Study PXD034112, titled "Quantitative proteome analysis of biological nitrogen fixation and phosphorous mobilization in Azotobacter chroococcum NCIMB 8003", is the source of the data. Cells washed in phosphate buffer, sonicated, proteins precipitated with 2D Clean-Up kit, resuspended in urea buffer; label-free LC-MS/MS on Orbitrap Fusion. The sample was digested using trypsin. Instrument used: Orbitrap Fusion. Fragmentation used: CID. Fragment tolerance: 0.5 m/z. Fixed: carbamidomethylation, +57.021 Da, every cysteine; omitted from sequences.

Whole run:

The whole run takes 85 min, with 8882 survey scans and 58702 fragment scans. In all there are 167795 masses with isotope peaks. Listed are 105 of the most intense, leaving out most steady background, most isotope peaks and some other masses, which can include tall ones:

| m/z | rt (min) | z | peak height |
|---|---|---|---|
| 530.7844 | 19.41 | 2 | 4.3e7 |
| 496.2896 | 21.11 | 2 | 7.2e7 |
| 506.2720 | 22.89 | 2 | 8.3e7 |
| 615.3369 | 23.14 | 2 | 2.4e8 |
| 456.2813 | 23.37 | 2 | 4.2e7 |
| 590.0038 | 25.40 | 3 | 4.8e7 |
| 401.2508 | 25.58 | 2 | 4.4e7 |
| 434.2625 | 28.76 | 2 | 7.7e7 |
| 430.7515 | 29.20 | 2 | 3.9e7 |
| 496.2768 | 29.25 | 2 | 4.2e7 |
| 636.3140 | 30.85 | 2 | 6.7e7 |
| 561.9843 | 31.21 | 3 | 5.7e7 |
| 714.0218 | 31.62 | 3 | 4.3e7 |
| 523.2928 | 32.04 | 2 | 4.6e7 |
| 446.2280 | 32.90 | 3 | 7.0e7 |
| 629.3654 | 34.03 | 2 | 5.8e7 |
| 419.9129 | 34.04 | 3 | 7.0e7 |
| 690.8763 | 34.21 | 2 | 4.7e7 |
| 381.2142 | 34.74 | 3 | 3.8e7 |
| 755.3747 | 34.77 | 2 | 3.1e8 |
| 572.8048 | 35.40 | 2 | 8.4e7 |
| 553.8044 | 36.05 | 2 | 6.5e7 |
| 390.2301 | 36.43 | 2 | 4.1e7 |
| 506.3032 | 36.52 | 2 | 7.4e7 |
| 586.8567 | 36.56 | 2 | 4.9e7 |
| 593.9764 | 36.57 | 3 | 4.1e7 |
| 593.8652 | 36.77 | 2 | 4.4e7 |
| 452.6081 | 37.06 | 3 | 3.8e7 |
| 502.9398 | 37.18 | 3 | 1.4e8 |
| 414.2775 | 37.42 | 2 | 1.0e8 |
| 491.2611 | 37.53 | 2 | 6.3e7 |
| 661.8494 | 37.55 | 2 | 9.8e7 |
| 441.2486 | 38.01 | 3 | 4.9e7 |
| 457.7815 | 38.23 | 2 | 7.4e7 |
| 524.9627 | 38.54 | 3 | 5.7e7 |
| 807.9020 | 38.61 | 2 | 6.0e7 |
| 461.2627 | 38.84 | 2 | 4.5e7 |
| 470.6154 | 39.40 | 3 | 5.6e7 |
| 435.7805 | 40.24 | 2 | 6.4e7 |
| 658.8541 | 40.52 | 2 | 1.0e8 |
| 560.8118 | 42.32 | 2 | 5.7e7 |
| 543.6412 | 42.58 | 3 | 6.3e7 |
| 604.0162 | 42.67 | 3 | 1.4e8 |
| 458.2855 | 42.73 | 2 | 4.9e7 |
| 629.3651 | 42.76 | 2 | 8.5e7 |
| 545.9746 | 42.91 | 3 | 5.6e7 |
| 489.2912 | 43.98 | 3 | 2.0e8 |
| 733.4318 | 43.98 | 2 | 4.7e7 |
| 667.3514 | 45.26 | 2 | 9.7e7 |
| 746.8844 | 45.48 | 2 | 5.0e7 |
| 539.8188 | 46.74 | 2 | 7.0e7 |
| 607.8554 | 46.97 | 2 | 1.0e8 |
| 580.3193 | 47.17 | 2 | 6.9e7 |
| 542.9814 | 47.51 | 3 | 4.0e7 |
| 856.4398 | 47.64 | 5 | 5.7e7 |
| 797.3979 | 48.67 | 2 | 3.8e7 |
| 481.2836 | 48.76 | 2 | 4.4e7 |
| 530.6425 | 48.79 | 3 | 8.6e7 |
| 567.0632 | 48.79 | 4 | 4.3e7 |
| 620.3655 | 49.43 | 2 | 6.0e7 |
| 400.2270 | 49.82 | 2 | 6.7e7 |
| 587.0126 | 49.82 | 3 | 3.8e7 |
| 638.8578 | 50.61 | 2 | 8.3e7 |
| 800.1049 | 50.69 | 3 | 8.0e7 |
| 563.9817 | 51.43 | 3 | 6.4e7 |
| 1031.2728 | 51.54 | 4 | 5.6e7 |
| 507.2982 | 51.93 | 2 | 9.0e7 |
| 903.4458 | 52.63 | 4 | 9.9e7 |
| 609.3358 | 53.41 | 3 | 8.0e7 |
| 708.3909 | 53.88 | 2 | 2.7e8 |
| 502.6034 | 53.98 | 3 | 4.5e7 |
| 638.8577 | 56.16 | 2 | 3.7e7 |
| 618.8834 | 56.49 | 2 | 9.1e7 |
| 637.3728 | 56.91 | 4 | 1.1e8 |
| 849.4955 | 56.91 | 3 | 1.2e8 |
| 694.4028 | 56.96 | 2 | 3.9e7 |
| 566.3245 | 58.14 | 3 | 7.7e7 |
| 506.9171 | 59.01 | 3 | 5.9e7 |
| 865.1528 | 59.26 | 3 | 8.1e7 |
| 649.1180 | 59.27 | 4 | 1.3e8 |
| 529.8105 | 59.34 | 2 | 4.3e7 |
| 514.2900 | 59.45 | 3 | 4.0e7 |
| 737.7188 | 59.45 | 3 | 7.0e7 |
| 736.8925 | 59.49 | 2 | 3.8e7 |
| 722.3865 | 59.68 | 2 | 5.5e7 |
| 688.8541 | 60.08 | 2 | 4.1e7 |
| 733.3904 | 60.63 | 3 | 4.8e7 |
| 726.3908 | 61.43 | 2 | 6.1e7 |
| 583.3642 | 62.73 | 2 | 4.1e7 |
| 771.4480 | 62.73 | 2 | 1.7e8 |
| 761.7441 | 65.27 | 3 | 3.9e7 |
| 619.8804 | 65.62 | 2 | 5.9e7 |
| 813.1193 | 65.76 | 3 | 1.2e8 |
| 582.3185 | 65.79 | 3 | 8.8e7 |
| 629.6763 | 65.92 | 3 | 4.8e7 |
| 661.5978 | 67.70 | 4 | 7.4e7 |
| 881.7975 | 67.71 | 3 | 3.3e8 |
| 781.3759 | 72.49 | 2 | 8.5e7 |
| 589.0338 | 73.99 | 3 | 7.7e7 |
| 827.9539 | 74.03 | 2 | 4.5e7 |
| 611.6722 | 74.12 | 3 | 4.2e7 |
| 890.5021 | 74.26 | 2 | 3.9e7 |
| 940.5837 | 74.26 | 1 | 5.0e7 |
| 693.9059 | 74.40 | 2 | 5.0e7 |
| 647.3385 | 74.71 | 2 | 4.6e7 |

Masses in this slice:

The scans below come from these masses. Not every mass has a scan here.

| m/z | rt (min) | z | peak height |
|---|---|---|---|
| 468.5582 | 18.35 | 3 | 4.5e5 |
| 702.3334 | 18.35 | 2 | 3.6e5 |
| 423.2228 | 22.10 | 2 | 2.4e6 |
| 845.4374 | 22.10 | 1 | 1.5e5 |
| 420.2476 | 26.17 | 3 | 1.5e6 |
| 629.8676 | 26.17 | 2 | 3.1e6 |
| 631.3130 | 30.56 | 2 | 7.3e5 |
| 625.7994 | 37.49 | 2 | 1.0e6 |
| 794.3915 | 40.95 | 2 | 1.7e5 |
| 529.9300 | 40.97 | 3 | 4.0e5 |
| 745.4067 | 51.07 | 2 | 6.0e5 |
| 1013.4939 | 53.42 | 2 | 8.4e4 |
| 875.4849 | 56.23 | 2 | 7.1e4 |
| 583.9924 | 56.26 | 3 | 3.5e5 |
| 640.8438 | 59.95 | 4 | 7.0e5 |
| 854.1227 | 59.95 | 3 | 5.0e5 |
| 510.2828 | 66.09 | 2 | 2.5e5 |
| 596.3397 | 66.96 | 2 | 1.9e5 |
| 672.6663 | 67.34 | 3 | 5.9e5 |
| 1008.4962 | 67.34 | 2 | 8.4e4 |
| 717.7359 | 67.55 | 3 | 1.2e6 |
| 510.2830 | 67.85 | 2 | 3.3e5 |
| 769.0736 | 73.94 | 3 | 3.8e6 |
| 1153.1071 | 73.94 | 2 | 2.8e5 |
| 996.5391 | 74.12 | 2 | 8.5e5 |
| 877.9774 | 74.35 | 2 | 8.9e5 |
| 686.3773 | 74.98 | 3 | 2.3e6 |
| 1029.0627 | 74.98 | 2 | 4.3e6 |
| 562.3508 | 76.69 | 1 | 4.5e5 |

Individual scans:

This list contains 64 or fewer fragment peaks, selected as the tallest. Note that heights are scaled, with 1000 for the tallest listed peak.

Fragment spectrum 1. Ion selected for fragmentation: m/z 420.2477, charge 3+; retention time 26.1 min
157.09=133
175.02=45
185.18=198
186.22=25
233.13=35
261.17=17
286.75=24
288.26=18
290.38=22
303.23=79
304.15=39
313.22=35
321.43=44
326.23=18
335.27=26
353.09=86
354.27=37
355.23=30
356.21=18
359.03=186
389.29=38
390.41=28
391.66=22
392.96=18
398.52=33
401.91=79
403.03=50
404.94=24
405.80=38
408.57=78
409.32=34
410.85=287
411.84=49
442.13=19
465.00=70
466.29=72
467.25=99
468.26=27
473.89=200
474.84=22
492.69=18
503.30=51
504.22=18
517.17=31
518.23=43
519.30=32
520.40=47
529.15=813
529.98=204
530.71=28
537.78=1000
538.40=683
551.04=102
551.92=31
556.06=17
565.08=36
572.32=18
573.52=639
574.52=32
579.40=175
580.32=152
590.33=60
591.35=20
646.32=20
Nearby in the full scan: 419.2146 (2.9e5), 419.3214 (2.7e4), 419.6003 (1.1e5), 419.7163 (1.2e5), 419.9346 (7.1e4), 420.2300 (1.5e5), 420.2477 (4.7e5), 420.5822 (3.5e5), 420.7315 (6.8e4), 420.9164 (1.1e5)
Match: LAQEKVSNTLR (99%)
Ion assignments:
mz,ion
537.78,y9++
573.52,y10++
473.89,y8++
185.18,b2+
359.03,y9+++
157.09,a2+ or y1-H2O+
590.33,y5+
503.30,y4+
389.29,y3+
313.22,b3+
591.35,y5+ 13C
504.22,y4+ 13C

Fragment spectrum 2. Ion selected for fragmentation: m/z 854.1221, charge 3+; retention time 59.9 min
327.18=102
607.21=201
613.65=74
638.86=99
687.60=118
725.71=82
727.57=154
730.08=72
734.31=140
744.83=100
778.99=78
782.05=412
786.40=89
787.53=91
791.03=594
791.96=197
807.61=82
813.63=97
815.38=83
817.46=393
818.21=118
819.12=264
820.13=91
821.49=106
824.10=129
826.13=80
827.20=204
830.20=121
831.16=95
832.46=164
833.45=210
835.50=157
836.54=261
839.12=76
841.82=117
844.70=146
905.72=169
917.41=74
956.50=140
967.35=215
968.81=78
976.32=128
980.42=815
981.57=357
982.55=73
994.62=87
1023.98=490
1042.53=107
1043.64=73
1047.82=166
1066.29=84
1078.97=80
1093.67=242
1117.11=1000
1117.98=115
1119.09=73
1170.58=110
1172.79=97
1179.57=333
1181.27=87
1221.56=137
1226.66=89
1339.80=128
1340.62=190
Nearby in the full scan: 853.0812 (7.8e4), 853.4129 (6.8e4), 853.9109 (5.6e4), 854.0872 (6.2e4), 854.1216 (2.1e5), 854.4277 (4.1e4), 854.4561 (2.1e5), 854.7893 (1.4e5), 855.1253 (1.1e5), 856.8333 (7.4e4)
Match: RSTLLGVAQENGIKIPFECQDGK (90%)
Ion assignments:
mz,ion
980.42,y8+
791.03,b15++
782.05,b15-H2O++
981.57,y8+ 13C
1179.57,b21++
1093.67,y9+
967.35,y17++
607.21,y5+
727.57,b7+
1221.56,y10+
1339.80,b13+
818.21,y14++
327.18,b3-H2O+
1226.66,b12+
725.71,b14-H2O++
968.81,b18-H2O++
917.41,y16++

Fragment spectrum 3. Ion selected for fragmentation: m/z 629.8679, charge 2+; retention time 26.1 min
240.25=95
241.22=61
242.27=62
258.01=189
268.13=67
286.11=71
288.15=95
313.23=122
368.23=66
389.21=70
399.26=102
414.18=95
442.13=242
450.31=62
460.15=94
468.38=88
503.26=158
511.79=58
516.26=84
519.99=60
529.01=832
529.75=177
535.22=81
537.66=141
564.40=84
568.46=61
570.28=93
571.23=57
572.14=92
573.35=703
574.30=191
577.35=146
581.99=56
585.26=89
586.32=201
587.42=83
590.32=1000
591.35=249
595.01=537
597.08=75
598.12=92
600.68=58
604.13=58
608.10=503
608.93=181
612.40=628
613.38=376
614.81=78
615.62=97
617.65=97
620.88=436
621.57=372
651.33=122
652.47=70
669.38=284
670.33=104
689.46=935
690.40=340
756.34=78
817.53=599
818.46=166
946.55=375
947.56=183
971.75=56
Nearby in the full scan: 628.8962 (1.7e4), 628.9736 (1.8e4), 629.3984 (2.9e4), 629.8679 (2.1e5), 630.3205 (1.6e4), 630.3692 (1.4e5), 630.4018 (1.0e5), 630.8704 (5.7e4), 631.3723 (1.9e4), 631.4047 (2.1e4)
Same neutral mass as scan 1, at another charge and at about the same time. The peaks in common include that scan's b3+, y3+, y4+, y5+ and y10++.
Match: LAQEKVSNTLR (99%)
Ion assignments:
mz,ion
590.32,y5+
689.46,y6+
573.35,y10++
817.53,y7+
620.88,precursor-H2O++
946.55,y8+
690.40,y6+ 13C
669.38,b6+
591.35,y5+ 13C
442.13,b4+
947.56,y8+ 13C
818.46,y7+ 13C
503.26,y4+
313.23,b3+
651.33,b6-H2O+
670.33,b6+ 13C
414.18,a4+
288.15,y2+
570.28,b5+
756.34,b7+
389.21,y3+

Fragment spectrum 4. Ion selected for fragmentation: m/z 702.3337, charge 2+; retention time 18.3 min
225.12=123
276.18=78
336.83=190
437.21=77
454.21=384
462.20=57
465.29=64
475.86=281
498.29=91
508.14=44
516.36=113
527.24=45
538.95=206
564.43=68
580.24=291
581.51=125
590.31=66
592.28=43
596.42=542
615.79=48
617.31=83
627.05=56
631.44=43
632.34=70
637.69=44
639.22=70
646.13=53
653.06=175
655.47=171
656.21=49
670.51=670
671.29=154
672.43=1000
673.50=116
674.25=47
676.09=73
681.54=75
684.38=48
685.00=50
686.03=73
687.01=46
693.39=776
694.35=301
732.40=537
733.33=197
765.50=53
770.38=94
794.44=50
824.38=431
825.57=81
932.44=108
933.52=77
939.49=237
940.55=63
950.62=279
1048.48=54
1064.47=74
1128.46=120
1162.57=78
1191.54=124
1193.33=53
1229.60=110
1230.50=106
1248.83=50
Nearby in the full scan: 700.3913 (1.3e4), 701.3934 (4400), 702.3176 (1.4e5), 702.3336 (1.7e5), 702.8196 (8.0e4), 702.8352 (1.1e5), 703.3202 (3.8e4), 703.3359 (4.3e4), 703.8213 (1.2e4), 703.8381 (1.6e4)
Match: SHNDYDQVNRR (99%)
Ion assignments:
mz,ion
672.43,y5+
693.39,precursor-H2O++
732.40,b6+
454.21,b4+
475.86,y7++
950.62,y7+
733.33,b6+ 13C
336.83,y5++
655.47,y5-NH3+
581.51,y9-H2O++
225.12,b2+
673.50,y5+ 13C
1229.60,b10+
932.44,y7-H2O+
1230.50,b10+ 13C
770.38,y6-NH3+
617.31,b5+
1162.57,y9-NH3+
437.21,b4-NH3+
590.31,y9++
1048.48,y8-NH3+

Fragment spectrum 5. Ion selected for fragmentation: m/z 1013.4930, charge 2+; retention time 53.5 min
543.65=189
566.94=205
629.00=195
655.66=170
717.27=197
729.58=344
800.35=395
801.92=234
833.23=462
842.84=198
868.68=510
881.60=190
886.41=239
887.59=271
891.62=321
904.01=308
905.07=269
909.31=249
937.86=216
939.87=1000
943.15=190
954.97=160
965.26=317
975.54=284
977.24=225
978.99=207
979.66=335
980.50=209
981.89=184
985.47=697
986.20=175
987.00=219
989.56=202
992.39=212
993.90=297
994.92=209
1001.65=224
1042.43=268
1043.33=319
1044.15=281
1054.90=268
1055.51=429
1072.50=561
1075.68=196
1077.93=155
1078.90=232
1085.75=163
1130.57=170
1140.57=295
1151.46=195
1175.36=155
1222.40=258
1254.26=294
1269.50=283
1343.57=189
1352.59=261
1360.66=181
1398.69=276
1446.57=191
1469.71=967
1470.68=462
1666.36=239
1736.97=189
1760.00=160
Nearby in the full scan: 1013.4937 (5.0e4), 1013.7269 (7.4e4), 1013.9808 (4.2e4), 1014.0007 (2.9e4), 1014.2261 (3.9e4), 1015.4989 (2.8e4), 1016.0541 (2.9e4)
Match: NHVAGGTEQFVEEAPVAAAE (90%)
Ion assignments:
mz,ion
1469.71,b14+
985.47,y10+
1470.68,b14+ 13C
1140.57,b11+
1269.50,b12+
1398.69,b13+
886.41,y9+
1736.97,b17+

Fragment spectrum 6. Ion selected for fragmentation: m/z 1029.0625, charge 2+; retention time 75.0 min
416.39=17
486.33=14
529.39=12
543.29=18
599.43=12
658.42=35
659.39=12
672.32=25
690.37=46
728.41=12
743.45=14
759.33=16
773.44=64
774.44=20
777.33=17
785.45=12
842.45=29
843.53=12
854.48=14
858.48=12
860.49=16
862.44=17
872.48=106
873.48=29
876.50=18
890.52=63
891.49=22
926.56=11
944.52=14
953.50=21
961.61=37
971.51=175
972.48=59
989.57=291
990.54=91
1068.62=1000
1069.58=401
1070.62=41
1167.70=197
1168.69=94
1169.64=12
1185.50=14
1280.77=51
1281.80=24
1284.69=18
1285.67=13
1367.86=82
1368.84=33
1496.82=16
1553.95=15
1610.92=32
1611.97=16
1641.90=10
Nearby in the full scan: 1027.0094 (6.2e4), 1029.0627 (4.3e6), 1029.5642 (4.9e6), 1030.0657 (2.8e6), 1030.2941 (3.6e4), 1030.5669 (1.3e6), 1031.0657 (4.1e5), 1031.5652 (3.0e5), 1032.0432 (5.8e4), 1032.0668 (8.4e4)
Match: FGLEGGESLVPVVDEIIQR (99%)
Ion assignments:
mz,ion
1068.62,y9+
1069.58,y9+ 13C
989.57,b10+
1167.70,y10+
971.51,y8+ or b10-H2O+
872.48,y7+
1168.69,y10+ 13C
990.54,b10+ 13C
1367.86,y12+
773.44,y6+
890.52,b9+
1280.77,y11+
690.37,b7+
961.61,a10+
658.42,y5+
1368.84,y12+ 13C
1610.92,y15+
873.48,y7+ 13C
672.32,b7-H2O+
1281.80,y11+ 13C
891.49,b9+ 13C
953.50,y8-H2O+
774.44,y6+ 13C
543.29,b6-H2O+
1284.69,b13+
1611.97,y15+ 13C
1285.67,b13+ 13C
529.39,y4+
659.39,y5+ 13C
1641.90,b16+

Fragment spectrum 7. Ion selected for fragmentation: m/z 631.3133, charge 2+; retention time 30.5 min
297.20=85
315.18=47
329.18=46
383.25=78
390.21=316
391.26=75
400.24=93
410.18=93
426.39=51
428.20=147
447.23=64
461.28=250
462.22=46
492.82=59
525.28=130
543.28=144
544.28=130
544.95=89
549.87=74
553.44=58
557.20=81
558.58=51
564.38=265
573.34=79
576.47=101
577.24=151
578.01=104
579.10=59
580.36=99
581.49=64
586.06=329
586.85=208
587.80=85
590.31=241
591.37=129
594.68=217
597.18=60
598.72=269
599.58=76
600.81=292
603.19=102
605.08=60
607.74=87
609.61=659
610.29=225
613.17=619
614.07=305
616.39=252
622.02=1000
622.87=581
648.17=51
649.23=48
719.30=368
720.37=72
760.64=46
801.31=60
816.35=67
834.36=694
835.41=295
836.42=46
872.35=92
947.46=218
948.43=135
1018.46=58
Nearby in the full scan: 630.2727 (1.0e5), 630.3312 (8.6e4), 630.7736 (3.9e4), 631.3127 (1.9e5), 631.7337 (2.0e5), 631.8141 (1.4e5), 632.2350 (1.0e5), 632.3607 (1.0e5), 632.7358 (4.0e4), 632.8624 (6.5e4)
Match: VGSALDEEASQR (99%)
Ion assignments:
mz,ion
622.02,precursor-H2O++
834.36,y7+
719.30,y6+
390.21,y3+
835.41,y7+ 13C
461.28,y4+
590.31,y5+
947.46,y8+
428.20,b5+
543.28,b6+
948.43,y8+ 13C
525.28,b6-H2O+
410.18,b5-H2O+
400.24,a5+
872.35,b9+
297.20,b4-H2O+
391.26,y3+ 13C
720.37,y6+ 13C
816.35,y7-H2O+
801.31,b8+
553.44,y10++
1018.46,y9+
315.18,b4+
462.22,y4+ 13C

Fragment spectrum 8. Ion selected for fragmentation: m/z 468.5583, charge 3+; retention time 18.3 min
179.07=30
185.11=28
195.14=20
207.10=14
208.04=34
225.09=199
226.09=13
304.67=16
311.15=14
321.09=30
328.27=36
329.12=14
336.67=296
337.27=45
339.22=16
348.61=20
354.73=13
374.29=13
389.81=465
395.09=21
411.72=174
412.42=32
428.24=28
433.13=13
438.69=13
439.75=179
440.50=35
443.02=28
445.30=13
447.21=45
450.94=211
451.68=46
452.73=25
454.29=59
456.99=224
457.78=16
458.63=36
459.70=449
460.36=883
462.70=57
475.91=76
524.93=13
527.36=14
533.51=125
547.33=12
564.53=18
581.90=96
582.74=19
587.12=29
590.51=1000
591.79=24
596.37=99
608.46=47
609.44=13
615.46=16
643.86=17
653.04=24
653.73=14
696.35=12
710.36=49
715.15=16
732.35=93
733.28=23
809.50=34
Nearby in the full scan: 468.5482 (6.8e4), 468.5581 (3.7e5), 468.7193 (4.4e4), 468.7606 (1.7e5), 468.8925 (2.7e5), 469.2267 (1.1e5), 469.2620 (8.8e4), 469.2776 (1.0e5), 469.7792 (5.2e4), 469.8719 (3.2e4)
The same neutral mass as scan 4, at another charge and at about the same time. Shared peaks include that scan's b2+, b4+, b6+, y5++, y7++ and y9++.
Match: SHNDYDQVNRR (99%)
Ion assignments:
mz,ion
590.51,y9++
336.67,y5++
225.09,b2+
439.75,y10+++
533.51,y8++
732.35,b6+
475.91,y7++
454.29,b4+
733.28,b6+ 13C

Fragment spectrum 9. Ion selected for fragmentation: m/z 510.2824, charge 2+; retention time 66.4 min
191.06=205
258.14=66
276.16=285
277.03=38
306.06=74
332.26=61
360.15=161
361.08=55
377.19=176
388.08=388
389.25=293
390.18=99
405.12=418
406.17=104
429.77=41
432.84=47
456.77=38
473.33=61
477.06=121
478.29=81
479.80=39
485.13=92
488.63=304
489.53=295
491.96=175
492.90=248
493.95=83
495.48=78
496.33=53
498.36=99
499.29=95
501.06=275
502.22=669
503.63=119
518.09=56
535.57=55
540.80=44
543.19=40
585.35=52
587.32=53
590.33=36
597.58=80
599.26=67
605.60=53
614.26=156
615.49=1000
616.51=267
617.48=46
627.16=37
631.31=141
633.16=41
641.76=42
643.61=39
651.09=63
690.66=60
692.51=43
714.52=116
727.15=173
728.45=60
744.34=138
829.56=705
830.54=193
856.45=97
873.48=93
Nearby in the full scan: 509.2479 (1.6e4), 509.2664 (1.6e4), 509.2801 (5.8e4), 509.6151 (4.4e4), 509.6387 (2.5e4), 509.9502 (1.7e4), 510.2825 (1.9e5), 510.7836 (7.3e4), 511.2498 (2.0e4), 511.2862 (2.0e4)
Match: QM(+15.99)EILLEK (99%)
Ion assignments:
mz,ion
615.49,y5+
502.22,y4+
405.12,b3+
388.08,b3-NH3+
276.16,y2+ or b2+
616.51,y5+ 13C
377.19,a3+
614.26,b5-NH3+
631.31,b5+
744.34,b6+ or y6+
406.17,b3+ 13C
856.45,b7-NH3+
873.48,b7+
518.09,b4+

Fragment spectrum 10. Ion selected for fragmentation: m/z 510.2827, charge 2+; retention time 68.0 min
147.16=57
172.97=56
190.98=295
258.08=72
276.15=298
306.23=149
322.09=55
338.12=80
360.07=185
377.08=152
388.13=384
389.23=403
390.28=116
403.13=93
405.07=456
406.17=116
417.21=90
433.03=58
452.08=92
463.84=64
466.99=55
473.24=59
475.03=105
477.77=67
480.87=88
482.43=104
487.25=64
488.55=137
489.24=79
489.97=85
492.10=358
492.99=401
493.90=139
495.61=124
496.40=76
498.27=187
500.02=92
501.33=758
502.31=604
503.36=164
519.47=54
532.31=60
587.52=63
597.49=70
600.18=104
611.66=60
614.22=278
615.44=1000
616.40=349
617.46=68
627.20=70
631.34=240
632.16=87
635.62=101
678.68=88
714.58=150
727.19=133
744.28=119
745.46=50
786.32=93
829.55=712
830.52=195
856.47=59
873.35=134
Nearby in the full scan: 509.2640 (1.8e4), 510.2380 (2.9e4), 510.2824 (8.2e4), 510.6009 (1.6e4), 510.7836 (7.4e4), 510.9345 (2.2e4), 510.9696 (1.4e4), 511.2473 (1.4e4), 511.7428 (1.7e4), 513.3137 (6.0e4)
Same precursor as scan 9, but 2 min later. Shared peaks include scan 9's b3+, b5+, b7+, y4+ and y5+.
Match: QM(+15.99)EILLEK (99%)
Ion assignments:
mz,ion
615.44,y5+
501.33,precursor-H2O++
502.31,y4+
405.07,b3+
389.23,y3+
388.13,b3-NH3+
616.40,y5+ 13C
276.15,y2+ or b2+
614.22,b5-NH3+
631.34,b5+
503.36,y4+ 13C
377.08,a3+
873.35,b7+
744.28,b6+ or y6+
406.17,b3+ 13C
390.28,y3+ 13C
632.16,b5+ 13C
597.49,y5-H2O+
856.47,b7-NH3+
147.16,y1+

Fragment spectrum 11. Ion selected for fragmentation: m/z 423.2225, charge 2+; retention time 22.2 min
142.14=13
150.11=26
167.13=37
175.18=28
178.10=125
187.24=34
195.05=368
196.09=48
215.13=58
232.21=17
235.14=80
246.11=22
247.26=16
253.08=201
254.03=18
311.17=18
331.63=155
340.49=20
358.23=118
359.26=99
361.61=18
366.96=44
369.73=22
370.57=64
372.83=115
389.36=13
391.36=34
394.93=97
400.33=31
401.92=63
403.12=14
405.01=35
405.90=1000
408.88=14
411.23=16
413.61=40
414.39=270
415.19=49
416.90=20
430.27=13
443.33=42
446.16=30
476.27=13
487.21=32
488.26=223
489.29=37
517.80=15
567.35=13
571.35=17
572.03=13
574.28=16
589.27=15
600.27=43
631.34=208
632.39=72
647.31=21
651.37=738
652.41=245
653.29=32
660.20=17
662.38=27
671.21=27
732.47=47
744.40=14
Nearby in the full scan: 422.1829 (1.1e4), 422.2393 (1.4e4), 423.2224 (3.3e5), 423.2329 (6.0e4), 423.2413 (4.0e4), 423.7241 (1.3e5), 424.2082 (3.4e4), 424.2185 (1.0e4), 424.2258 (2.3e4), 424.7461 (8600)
Match: GHYELAR (99%)
Ion assignments:
mz,ion
651.37,y5+
195.05,b2+
414.39,precursor-H2O++
652.41,y5+ 13C
488.26,y4+
178.10,b2-NH3+
358.23,b3+
359.26,y3+
394.93,y6++
600.27,b5+
489.29,y4+ 13C
167.13,a2+
487.21,b4+
175.18,y1+
671.21,b6+
246.11,y2+

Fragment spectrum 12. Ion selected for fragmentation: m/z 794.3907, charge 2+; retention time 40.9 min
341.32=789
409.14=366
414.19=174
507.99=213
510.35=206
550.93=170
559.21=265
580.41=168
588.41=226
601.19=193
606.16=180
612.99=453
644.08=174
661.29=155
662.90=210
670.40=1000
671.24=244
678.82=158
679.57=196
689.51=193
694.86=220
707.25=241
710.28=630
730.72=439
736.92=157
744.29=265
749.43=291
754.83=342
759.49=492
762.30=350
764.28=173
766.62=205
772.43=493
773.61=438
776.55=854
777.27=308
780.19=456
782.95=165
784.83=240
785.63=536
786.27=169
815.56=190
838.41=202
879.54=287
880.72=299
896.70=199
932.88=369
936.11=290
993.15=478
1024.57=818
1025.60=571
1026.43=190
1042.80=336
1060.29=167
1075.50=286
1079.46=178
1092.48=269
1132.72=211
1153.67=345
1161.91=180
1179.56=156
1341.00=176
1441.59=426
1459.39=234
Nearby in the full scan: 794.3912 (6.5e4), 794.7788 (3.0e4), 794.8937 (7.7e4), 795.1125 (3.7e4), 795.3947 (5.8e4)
Match: FTDAEGEKSLTFDK (99%)
Ion assignments:
mz,ion
670.40,y12++
1024.57,y9+
710.28,y6+
1025.60,y9+ 13C
785.63,precursor-H2O++
612.99,y11++
1441.59,b13+
409.14,y3+
1153.67,y10+
510.35,y4+
838.41,y7+
1179.56,b11+

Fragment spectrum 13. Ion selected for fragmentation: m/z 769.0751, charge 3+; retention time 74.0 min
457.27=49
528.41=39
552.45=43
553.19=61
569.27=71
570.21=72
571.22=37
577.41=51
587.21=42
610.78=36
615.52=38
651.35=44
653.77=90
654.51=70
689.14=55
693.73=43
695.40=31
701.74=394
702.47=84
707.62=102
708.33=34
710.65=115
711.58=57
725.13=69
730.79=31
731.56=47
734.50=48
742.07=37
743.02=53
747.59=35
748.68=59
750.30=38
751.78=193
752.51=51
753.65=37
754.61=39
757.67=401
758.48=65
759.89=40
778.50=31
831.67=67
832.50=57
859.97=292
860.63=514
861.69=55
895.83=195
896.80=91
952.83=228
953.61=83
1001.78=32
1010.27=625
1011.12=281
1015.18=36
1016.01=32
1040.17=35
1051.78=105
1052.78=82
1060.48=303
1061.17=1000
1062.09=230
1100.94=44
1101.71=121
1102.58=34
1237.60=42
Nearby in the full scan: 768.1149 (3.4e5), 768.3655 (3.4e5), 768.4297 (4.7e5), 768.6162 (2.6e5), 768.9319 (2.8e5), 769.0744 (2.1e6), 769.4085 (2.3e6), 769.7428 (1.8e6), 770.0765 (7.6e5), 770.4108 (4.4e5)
Match: NATDNAGELISDLQLVYNKAR (99%)
Ion assignments:
mz,ion
1010.27,y18++
1060.48,y19++
859.97,y15++
952.83,y17++
895.83,y16++
710.65,y12++
1051.78,y19-H2O++
707.62,y19+++
653.77,y11++
570.21,b6-NH3+
569.27,b6-H2O+
831.67,y14++
651.35,y5+
587.21,b6+
750.30,y6+
571.22,b6-NH3+ 13C

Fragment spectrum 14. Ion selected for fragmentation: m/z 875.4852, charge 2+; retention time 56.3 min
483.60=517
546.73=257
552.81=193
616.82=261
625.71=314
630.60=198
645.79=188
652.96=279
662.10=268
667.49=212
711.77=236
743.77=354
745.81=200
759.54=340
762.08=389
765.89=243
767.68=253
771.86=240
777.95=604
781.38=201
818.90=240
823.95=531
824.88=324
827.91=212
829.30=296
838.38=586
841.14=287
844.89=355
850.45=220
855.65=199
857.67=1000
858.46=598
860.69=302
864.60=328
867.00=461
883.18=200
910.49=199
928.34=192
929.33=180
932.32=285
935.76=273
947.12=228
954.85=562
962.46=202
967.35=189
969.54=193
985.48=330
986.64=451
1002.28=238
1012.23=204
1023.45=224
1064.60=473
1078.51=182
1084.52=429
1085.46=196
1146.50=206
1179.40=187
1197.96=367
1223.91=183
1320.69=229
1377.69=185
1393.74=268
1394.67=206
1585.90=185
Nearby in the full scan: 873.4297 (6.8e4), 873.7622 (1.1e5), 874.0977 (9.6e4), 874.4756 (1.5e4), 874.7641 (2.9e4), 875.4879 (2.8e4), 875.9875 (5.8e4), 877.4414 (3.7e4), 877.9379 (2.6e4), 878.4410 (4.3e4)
Match: SRLPVIVGFGGYNSAGR (99%)
Ion assignments:
mz,ion
1084.52,y11+
1197.96,y12+
985.48,y10+
1393.74,y14+
667.49,y6+
1394.67,y14+ 13C
781.38,y8+
910.49,y9-H2O+
1085.46,y11+ 13C
969.54,b9+
928.34,y9+

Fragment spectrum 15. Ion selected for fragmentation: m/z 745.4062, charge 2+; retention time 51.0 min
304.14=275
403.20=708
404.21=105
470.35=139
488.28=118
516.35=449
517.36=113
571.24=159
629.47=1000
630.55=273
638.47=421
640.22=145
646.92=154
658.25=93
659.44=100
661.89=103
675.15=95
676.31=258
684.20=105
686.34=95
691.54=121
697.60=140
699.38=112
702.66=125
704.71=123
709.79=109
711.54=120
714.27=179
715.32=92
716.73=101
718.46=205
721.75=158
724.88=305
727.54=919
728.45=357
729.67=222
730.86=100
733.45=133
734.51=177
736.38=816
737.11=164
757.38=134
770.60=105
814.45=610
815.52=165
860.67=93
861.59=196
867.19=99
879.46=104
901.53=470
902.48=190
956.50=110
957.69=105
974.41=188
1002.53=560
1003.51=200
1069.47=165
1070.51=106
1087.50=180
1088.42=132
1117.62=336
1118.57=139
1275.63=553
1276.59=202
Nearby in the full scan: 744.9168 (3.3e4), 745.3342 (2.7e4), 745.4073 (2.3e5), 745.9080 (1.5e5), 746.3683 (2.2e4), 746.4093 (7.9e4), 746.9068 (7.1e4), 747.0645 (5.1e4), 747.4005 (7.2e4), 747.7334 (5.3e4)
Match: TLGTDTSGQLLVER (99%)
Ion assignments:
mz,ion
629.47,y5+
736.38,precursor-H2O++
403.20,y3+
814.45,y7+
1002.53,y9+
1275.63,y12+
901.53,y8+
516.35,y4+
638.47,y12++
1117.62,y10+
304.14,y2+
630.55,y5+ 13C
676.31,b7+
1276.59,y12+ 13C
1003.51,y9+ 13C
902.48,y8+ 13C
974.41,b10+
1087.50,b11+
815.52,y7+ 13C
1069.47,b11-H2O+
571.24,b6-H2O+
1118.57,y10+ 13C
757.38,y6+
733.45,b8+
1088.42,b11+ 13C
488.28,b5+
517.36,y4+ 13C
956.50,b10-H2O+
404.21,y3+ 13C
658.25,b7-H2O+

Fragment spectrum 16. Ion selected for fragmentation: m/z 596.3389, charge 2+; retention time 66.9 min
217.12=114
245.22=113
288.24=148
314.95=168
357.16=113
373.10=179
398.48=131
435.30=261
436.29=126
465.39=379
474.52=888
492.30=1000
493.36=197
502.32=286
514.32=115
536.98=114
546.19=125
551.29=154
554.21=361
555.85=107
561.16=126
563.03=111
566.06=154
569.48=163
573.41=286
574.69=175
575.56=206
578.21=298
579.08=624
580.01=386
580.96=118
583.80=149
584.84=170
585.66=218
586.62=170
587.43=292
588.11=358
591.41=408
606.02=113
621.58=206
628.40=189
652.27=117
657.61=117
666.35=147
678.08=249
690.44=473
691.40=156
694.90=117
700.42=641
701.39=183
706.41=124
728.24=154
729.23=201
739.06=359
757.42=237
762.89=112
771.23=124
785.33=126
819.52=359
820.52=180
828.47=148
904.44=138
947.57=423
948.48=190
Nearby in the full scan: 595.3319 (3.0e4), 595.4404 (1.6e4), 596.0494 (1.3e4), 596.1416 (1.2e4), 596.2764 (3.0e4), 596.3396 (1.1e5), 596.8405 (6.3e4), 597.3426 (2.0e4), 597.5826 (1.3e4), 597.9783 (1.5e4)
Match: LMQEVVGFLR (99%)
Ion assignments:
mz,ion
492.30,y4+
474.52,y8++
700.42,b6+
690.44,y6+
947.57,y8+
591.41,y5+
819.52,y7+
587.43,precursor-H2O++
502.32,b4+
435.30,y3+
757.42,b7+
493.36,y4+ 13C
948.48,y8+ 13C
701.39,b6+ 13C
820.52,y7+ 13C
373.10,b3+
691.40,y6+ 13C
288.24,y2+
904.44,b8+
217.12,a2+
245.22,b2+

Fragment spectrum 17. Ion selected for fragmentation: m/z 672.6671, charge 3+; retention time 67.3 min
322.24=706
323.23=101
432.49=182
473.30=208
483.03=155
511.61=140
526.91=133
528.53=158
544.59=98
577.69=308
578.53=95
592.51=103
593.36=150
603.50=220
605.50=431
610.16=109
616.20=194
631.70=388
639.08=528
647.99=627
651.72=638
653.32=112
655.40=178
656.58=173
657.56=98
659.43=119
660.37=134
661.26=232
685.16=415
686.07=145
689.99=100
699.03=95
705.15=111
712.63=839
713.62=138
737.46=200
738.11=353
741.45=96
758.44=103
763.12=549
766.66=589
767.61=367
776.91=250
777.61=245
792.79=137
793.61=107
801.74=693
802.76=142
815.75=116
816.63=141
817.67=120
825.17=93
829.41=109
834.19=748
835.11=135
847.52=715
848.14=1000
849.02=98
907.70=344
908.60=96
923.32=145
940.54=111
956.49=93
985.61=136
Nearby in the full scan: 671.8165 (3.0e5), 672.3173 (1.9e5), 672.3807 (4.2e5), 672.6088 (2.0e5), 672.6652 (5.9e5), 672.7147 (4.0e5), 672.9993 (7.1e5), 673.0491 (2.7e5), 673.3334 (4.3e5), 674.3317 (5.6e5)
Match: DSFNEFAQLTSRFPNSR (99%)
Ion assignments:
mz,ion
712.63,y12++
834.19,y14++
322.24,a3+ or y8+++
639.08,y11++
605.50,y15+++
907.70,y15++
577.69,b10++
776.91,y13++
603.50,y10++
473.30,y4+
483.03,y8++
593.36,b5+
526.91,b9++
758.44,y6-H2O+
699.03,b12++

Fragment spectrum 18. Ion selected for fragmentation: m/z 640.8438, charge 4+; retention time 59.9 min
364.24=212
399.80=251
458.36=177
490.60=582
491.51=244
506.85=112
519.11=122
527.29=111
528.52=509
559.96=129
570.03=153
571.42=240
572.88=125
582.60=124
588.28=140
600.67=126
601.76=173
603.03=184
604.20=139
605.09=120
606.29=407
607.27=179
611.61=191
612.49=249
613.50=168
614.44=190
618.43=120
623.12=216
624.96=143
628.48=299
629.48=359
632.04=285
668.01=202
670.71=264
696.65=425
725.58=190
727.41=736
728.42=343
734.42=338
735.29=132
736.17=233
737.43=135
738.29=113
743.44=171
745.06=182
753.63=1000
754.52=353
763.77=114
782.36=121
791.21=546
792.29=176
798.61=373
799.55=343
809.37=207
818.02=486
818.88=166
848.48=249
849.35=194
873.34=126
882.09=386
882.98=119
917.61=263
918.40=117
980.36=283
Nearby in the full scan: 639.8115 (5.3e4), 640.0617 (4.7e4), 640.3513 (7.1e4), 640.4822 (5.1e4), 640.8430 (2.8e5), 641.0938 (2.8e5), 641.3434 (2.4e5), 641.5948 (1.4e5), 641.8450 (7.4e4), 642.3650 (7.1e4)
The same neutral mass as scan 2, in a different charge state and at about the same time. The peaks in common include that scan's b7+, b15++, y8+, y14++ and y16++.
Match: RSTLLGVAQENGIKIPFECQDGK (99%)
Ion assignments:
mz,ion
753.63,y13++
727.41,b7+
791.21,b15++
528.52,b10++
818.02,y14++
696.65,y12++
882.09,y15++
798.61,b8+
728.42,b7+ 13C
734.42,b14++
628.48,b6+
980.36,y8+
670.71,b13++
917.61,y16++
399.80,b8++
571.42,b5+
736.17,y6+
364.24,b7++
668.01,y11++
458.36,b4+

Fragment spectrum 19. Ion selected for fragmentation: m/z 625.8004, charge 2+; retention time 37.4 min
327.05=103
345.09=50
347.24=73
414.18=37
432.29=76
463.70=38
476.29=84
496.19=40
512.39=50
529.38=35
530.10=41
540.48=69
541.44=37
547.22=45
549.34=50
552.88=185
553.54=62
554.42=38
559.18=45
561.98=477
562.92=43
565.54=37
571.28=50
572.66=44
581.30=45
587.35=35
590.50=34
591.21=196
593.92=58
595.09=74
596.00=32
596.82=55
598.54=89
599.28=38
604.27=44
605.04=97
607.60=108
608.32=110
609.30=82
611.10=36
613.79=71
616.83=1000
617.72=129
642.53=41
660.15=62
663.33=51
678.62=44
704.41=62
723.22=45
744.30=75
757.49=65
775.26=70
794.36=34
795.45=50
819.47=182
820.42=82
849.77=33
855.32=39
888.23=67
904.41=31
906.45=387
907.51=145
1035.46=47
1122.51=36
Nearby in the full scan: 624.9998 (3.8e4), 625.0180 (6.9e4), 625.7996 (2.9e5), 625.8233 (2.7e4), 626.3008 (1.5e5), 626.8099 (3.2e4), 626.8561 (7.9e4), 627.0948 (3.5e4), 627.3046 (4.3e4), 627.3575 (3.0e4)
Match: GASESDLDESLK (99%)
Ion assignments:
mz,ion
616.83,precursor-H2O++
561.98,y10++
906.45,y8+
591.21,y5+
552.88,y10-H2O++
819.47,y7+
907.51,y8+ 13C
327.05,b4-H2O+
476.29,y4+
820.42,y7+ 13C
432.29,b5+
347.24,y3+
775.26,b8+
704.41,y6+
345.09,b4+
1035.46,y9+
547.22,b6+
414.18,b5-H2O+
1122.51,y10+
904.41,b9+

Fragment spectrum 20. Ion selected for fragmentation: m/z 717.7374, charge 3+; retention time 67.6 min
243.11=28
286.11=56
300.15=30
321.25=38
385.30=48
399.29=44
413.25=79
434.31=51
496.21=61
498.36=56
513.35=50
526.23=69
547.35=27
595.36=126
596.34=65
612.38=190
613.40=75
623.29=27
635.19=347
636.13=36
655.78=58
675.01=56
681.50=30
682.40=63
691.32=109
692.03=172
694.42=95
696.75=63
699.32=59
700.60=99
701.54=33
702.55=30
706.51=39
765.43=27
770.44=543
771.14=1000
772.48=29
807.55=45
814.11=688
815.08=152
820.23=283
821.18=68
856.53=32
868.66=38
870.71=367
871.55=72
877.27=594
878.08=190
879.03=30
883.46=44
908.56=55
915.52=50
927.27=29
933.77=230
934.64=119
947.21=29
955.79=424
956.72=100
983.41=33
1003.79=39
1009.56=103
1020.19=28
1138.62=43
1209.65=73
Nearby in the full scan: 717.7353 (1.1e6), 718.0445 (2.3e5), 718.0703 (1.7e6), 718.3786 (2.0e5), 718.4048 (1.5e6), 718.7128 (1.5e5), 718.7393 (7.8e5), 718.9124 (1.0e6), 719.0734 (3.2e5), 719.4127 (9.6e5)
Match: ADVLNVSAIPDEAPTELLRK (99%)
Ion assignments:
mz,ion
877.27,y16++
770.44,b8+ or y14++
635.19,y11++
820.23,y15++
933.77,y17++
612.38,b6+
595.36,b6-NH3+
691.32,y12++
694.42,y19+++
613.40,b6+ 13C
596.34,b6-NH3+ 13C
496.21,b5-NH3+
699.32,b7+
286.11,b3+
513.35,b5+
883.46,b9+
856.53,y7+

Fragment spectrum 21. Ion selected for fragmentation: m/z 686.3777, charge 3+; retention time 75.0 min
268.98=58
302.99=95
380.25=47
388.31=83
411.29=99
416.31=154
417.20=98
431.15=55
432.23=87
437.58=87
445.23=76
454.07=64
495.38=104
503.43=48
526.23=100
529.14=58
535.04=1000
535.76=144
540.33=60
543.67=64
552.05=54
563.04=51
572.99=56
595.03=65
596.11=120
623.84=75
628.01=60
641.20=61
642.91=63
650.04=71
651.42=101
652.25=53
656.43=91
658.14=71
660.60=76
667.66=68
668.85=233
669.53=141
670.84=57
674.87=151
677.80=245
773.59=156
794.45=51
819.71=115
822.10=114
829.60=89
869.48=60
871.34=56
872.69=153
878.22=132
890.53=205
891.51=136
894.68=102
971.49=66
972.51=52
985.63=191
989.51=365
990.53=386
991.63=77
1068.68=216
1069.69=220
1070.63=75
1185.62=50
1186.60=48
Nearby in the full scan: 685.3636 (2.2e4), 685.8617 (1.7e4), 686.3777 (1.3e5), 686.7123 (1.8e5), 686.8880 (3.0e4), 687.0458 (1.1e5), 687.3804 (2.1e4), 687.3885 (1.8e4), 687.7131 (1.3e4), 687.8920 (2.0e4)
The same neutral mass as scan 6, in a different charge state and at about the same time. Shared peaks include that scan's b9+, b10+, y6+, y7+ and y9+.
Match: FGLEGGESLVPVVDEIIQR (99%)
Ion assignments:
mz,ion
535.04,y9++
989.51,b10+
1068.68,y9+
890.53,b9+
773.59,y6+
416.31,y3+
872.69,y7+
891.51,b9+ 13C
878.22,b17++
495.38,b10++
642.91,b13++
641.20,y11++
1185.62,b12+

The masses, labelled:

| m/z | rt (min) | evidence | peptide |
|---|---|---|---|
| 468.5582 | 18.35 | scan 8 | SHNDYDQVNRR |
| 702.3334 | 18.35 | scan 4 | SHNDYDQVNRR |
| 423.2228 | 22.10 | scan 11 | GHYELAR |
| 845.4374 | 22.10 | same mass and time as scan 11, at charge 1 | GHYELAR |
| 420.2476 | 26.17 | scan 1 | LAQEKVSNTLR |
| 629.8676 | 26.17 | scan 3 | LAQEKVSNTLR |
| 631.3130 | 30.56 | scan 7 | VGSALDEEASQR |
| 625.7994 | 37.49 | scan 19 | GASESDLDESLK |
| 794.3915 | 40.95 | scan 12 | FTDAEGEKSLTFDK |
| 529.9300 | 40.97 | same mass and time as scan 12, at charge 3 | FTDAEGEKSLTFDK |
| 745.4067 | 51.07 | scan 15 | TLGTDTSGQLLVER |
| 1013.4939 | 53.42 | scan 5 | NHVAGGTEQFVEEAPVAAAE |
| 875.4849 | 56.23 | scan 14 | SRLPVIVGFGGYNSAGR |
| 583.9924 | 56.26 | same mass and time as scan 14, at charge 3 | SRLPVIVGFGGYNSAGR |
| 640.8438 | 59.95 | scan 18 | RSTLLGVAQENGIKIPFECQDGK |
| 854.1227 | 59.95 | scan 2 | RSTLLGVAQENGIKIPFECQDGK |
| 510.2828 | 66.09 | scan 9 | QM(+15.99)EILLEK |
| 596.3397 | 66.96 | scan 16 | LMQEVVGFLR |
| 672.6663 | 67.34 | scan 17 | DSFNEFAQLTSRFPNSR |
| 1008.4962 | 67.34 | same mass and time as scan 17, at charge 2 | DSFNEFAQLTSRFPNSR |
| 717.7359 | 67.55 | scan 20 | ADVLNVSAIPDEAPTELLRK |
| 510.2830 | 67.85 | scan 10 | QM(+15.99)EILLEK |
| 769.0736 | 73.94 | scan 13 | NATDNAGELISDLQLVYNKAR |
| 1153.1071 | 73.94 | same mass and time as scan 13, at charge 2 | NATDNAGELISDLQLVYNKAR |
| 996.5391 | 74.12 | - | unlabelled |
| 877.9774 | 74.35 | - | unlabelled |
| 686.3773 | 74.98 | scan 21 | FGLEGGESLVPVVDEIIQR |
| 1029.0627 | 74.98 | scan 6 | FGLEGGESLVPVVDEIIQR |
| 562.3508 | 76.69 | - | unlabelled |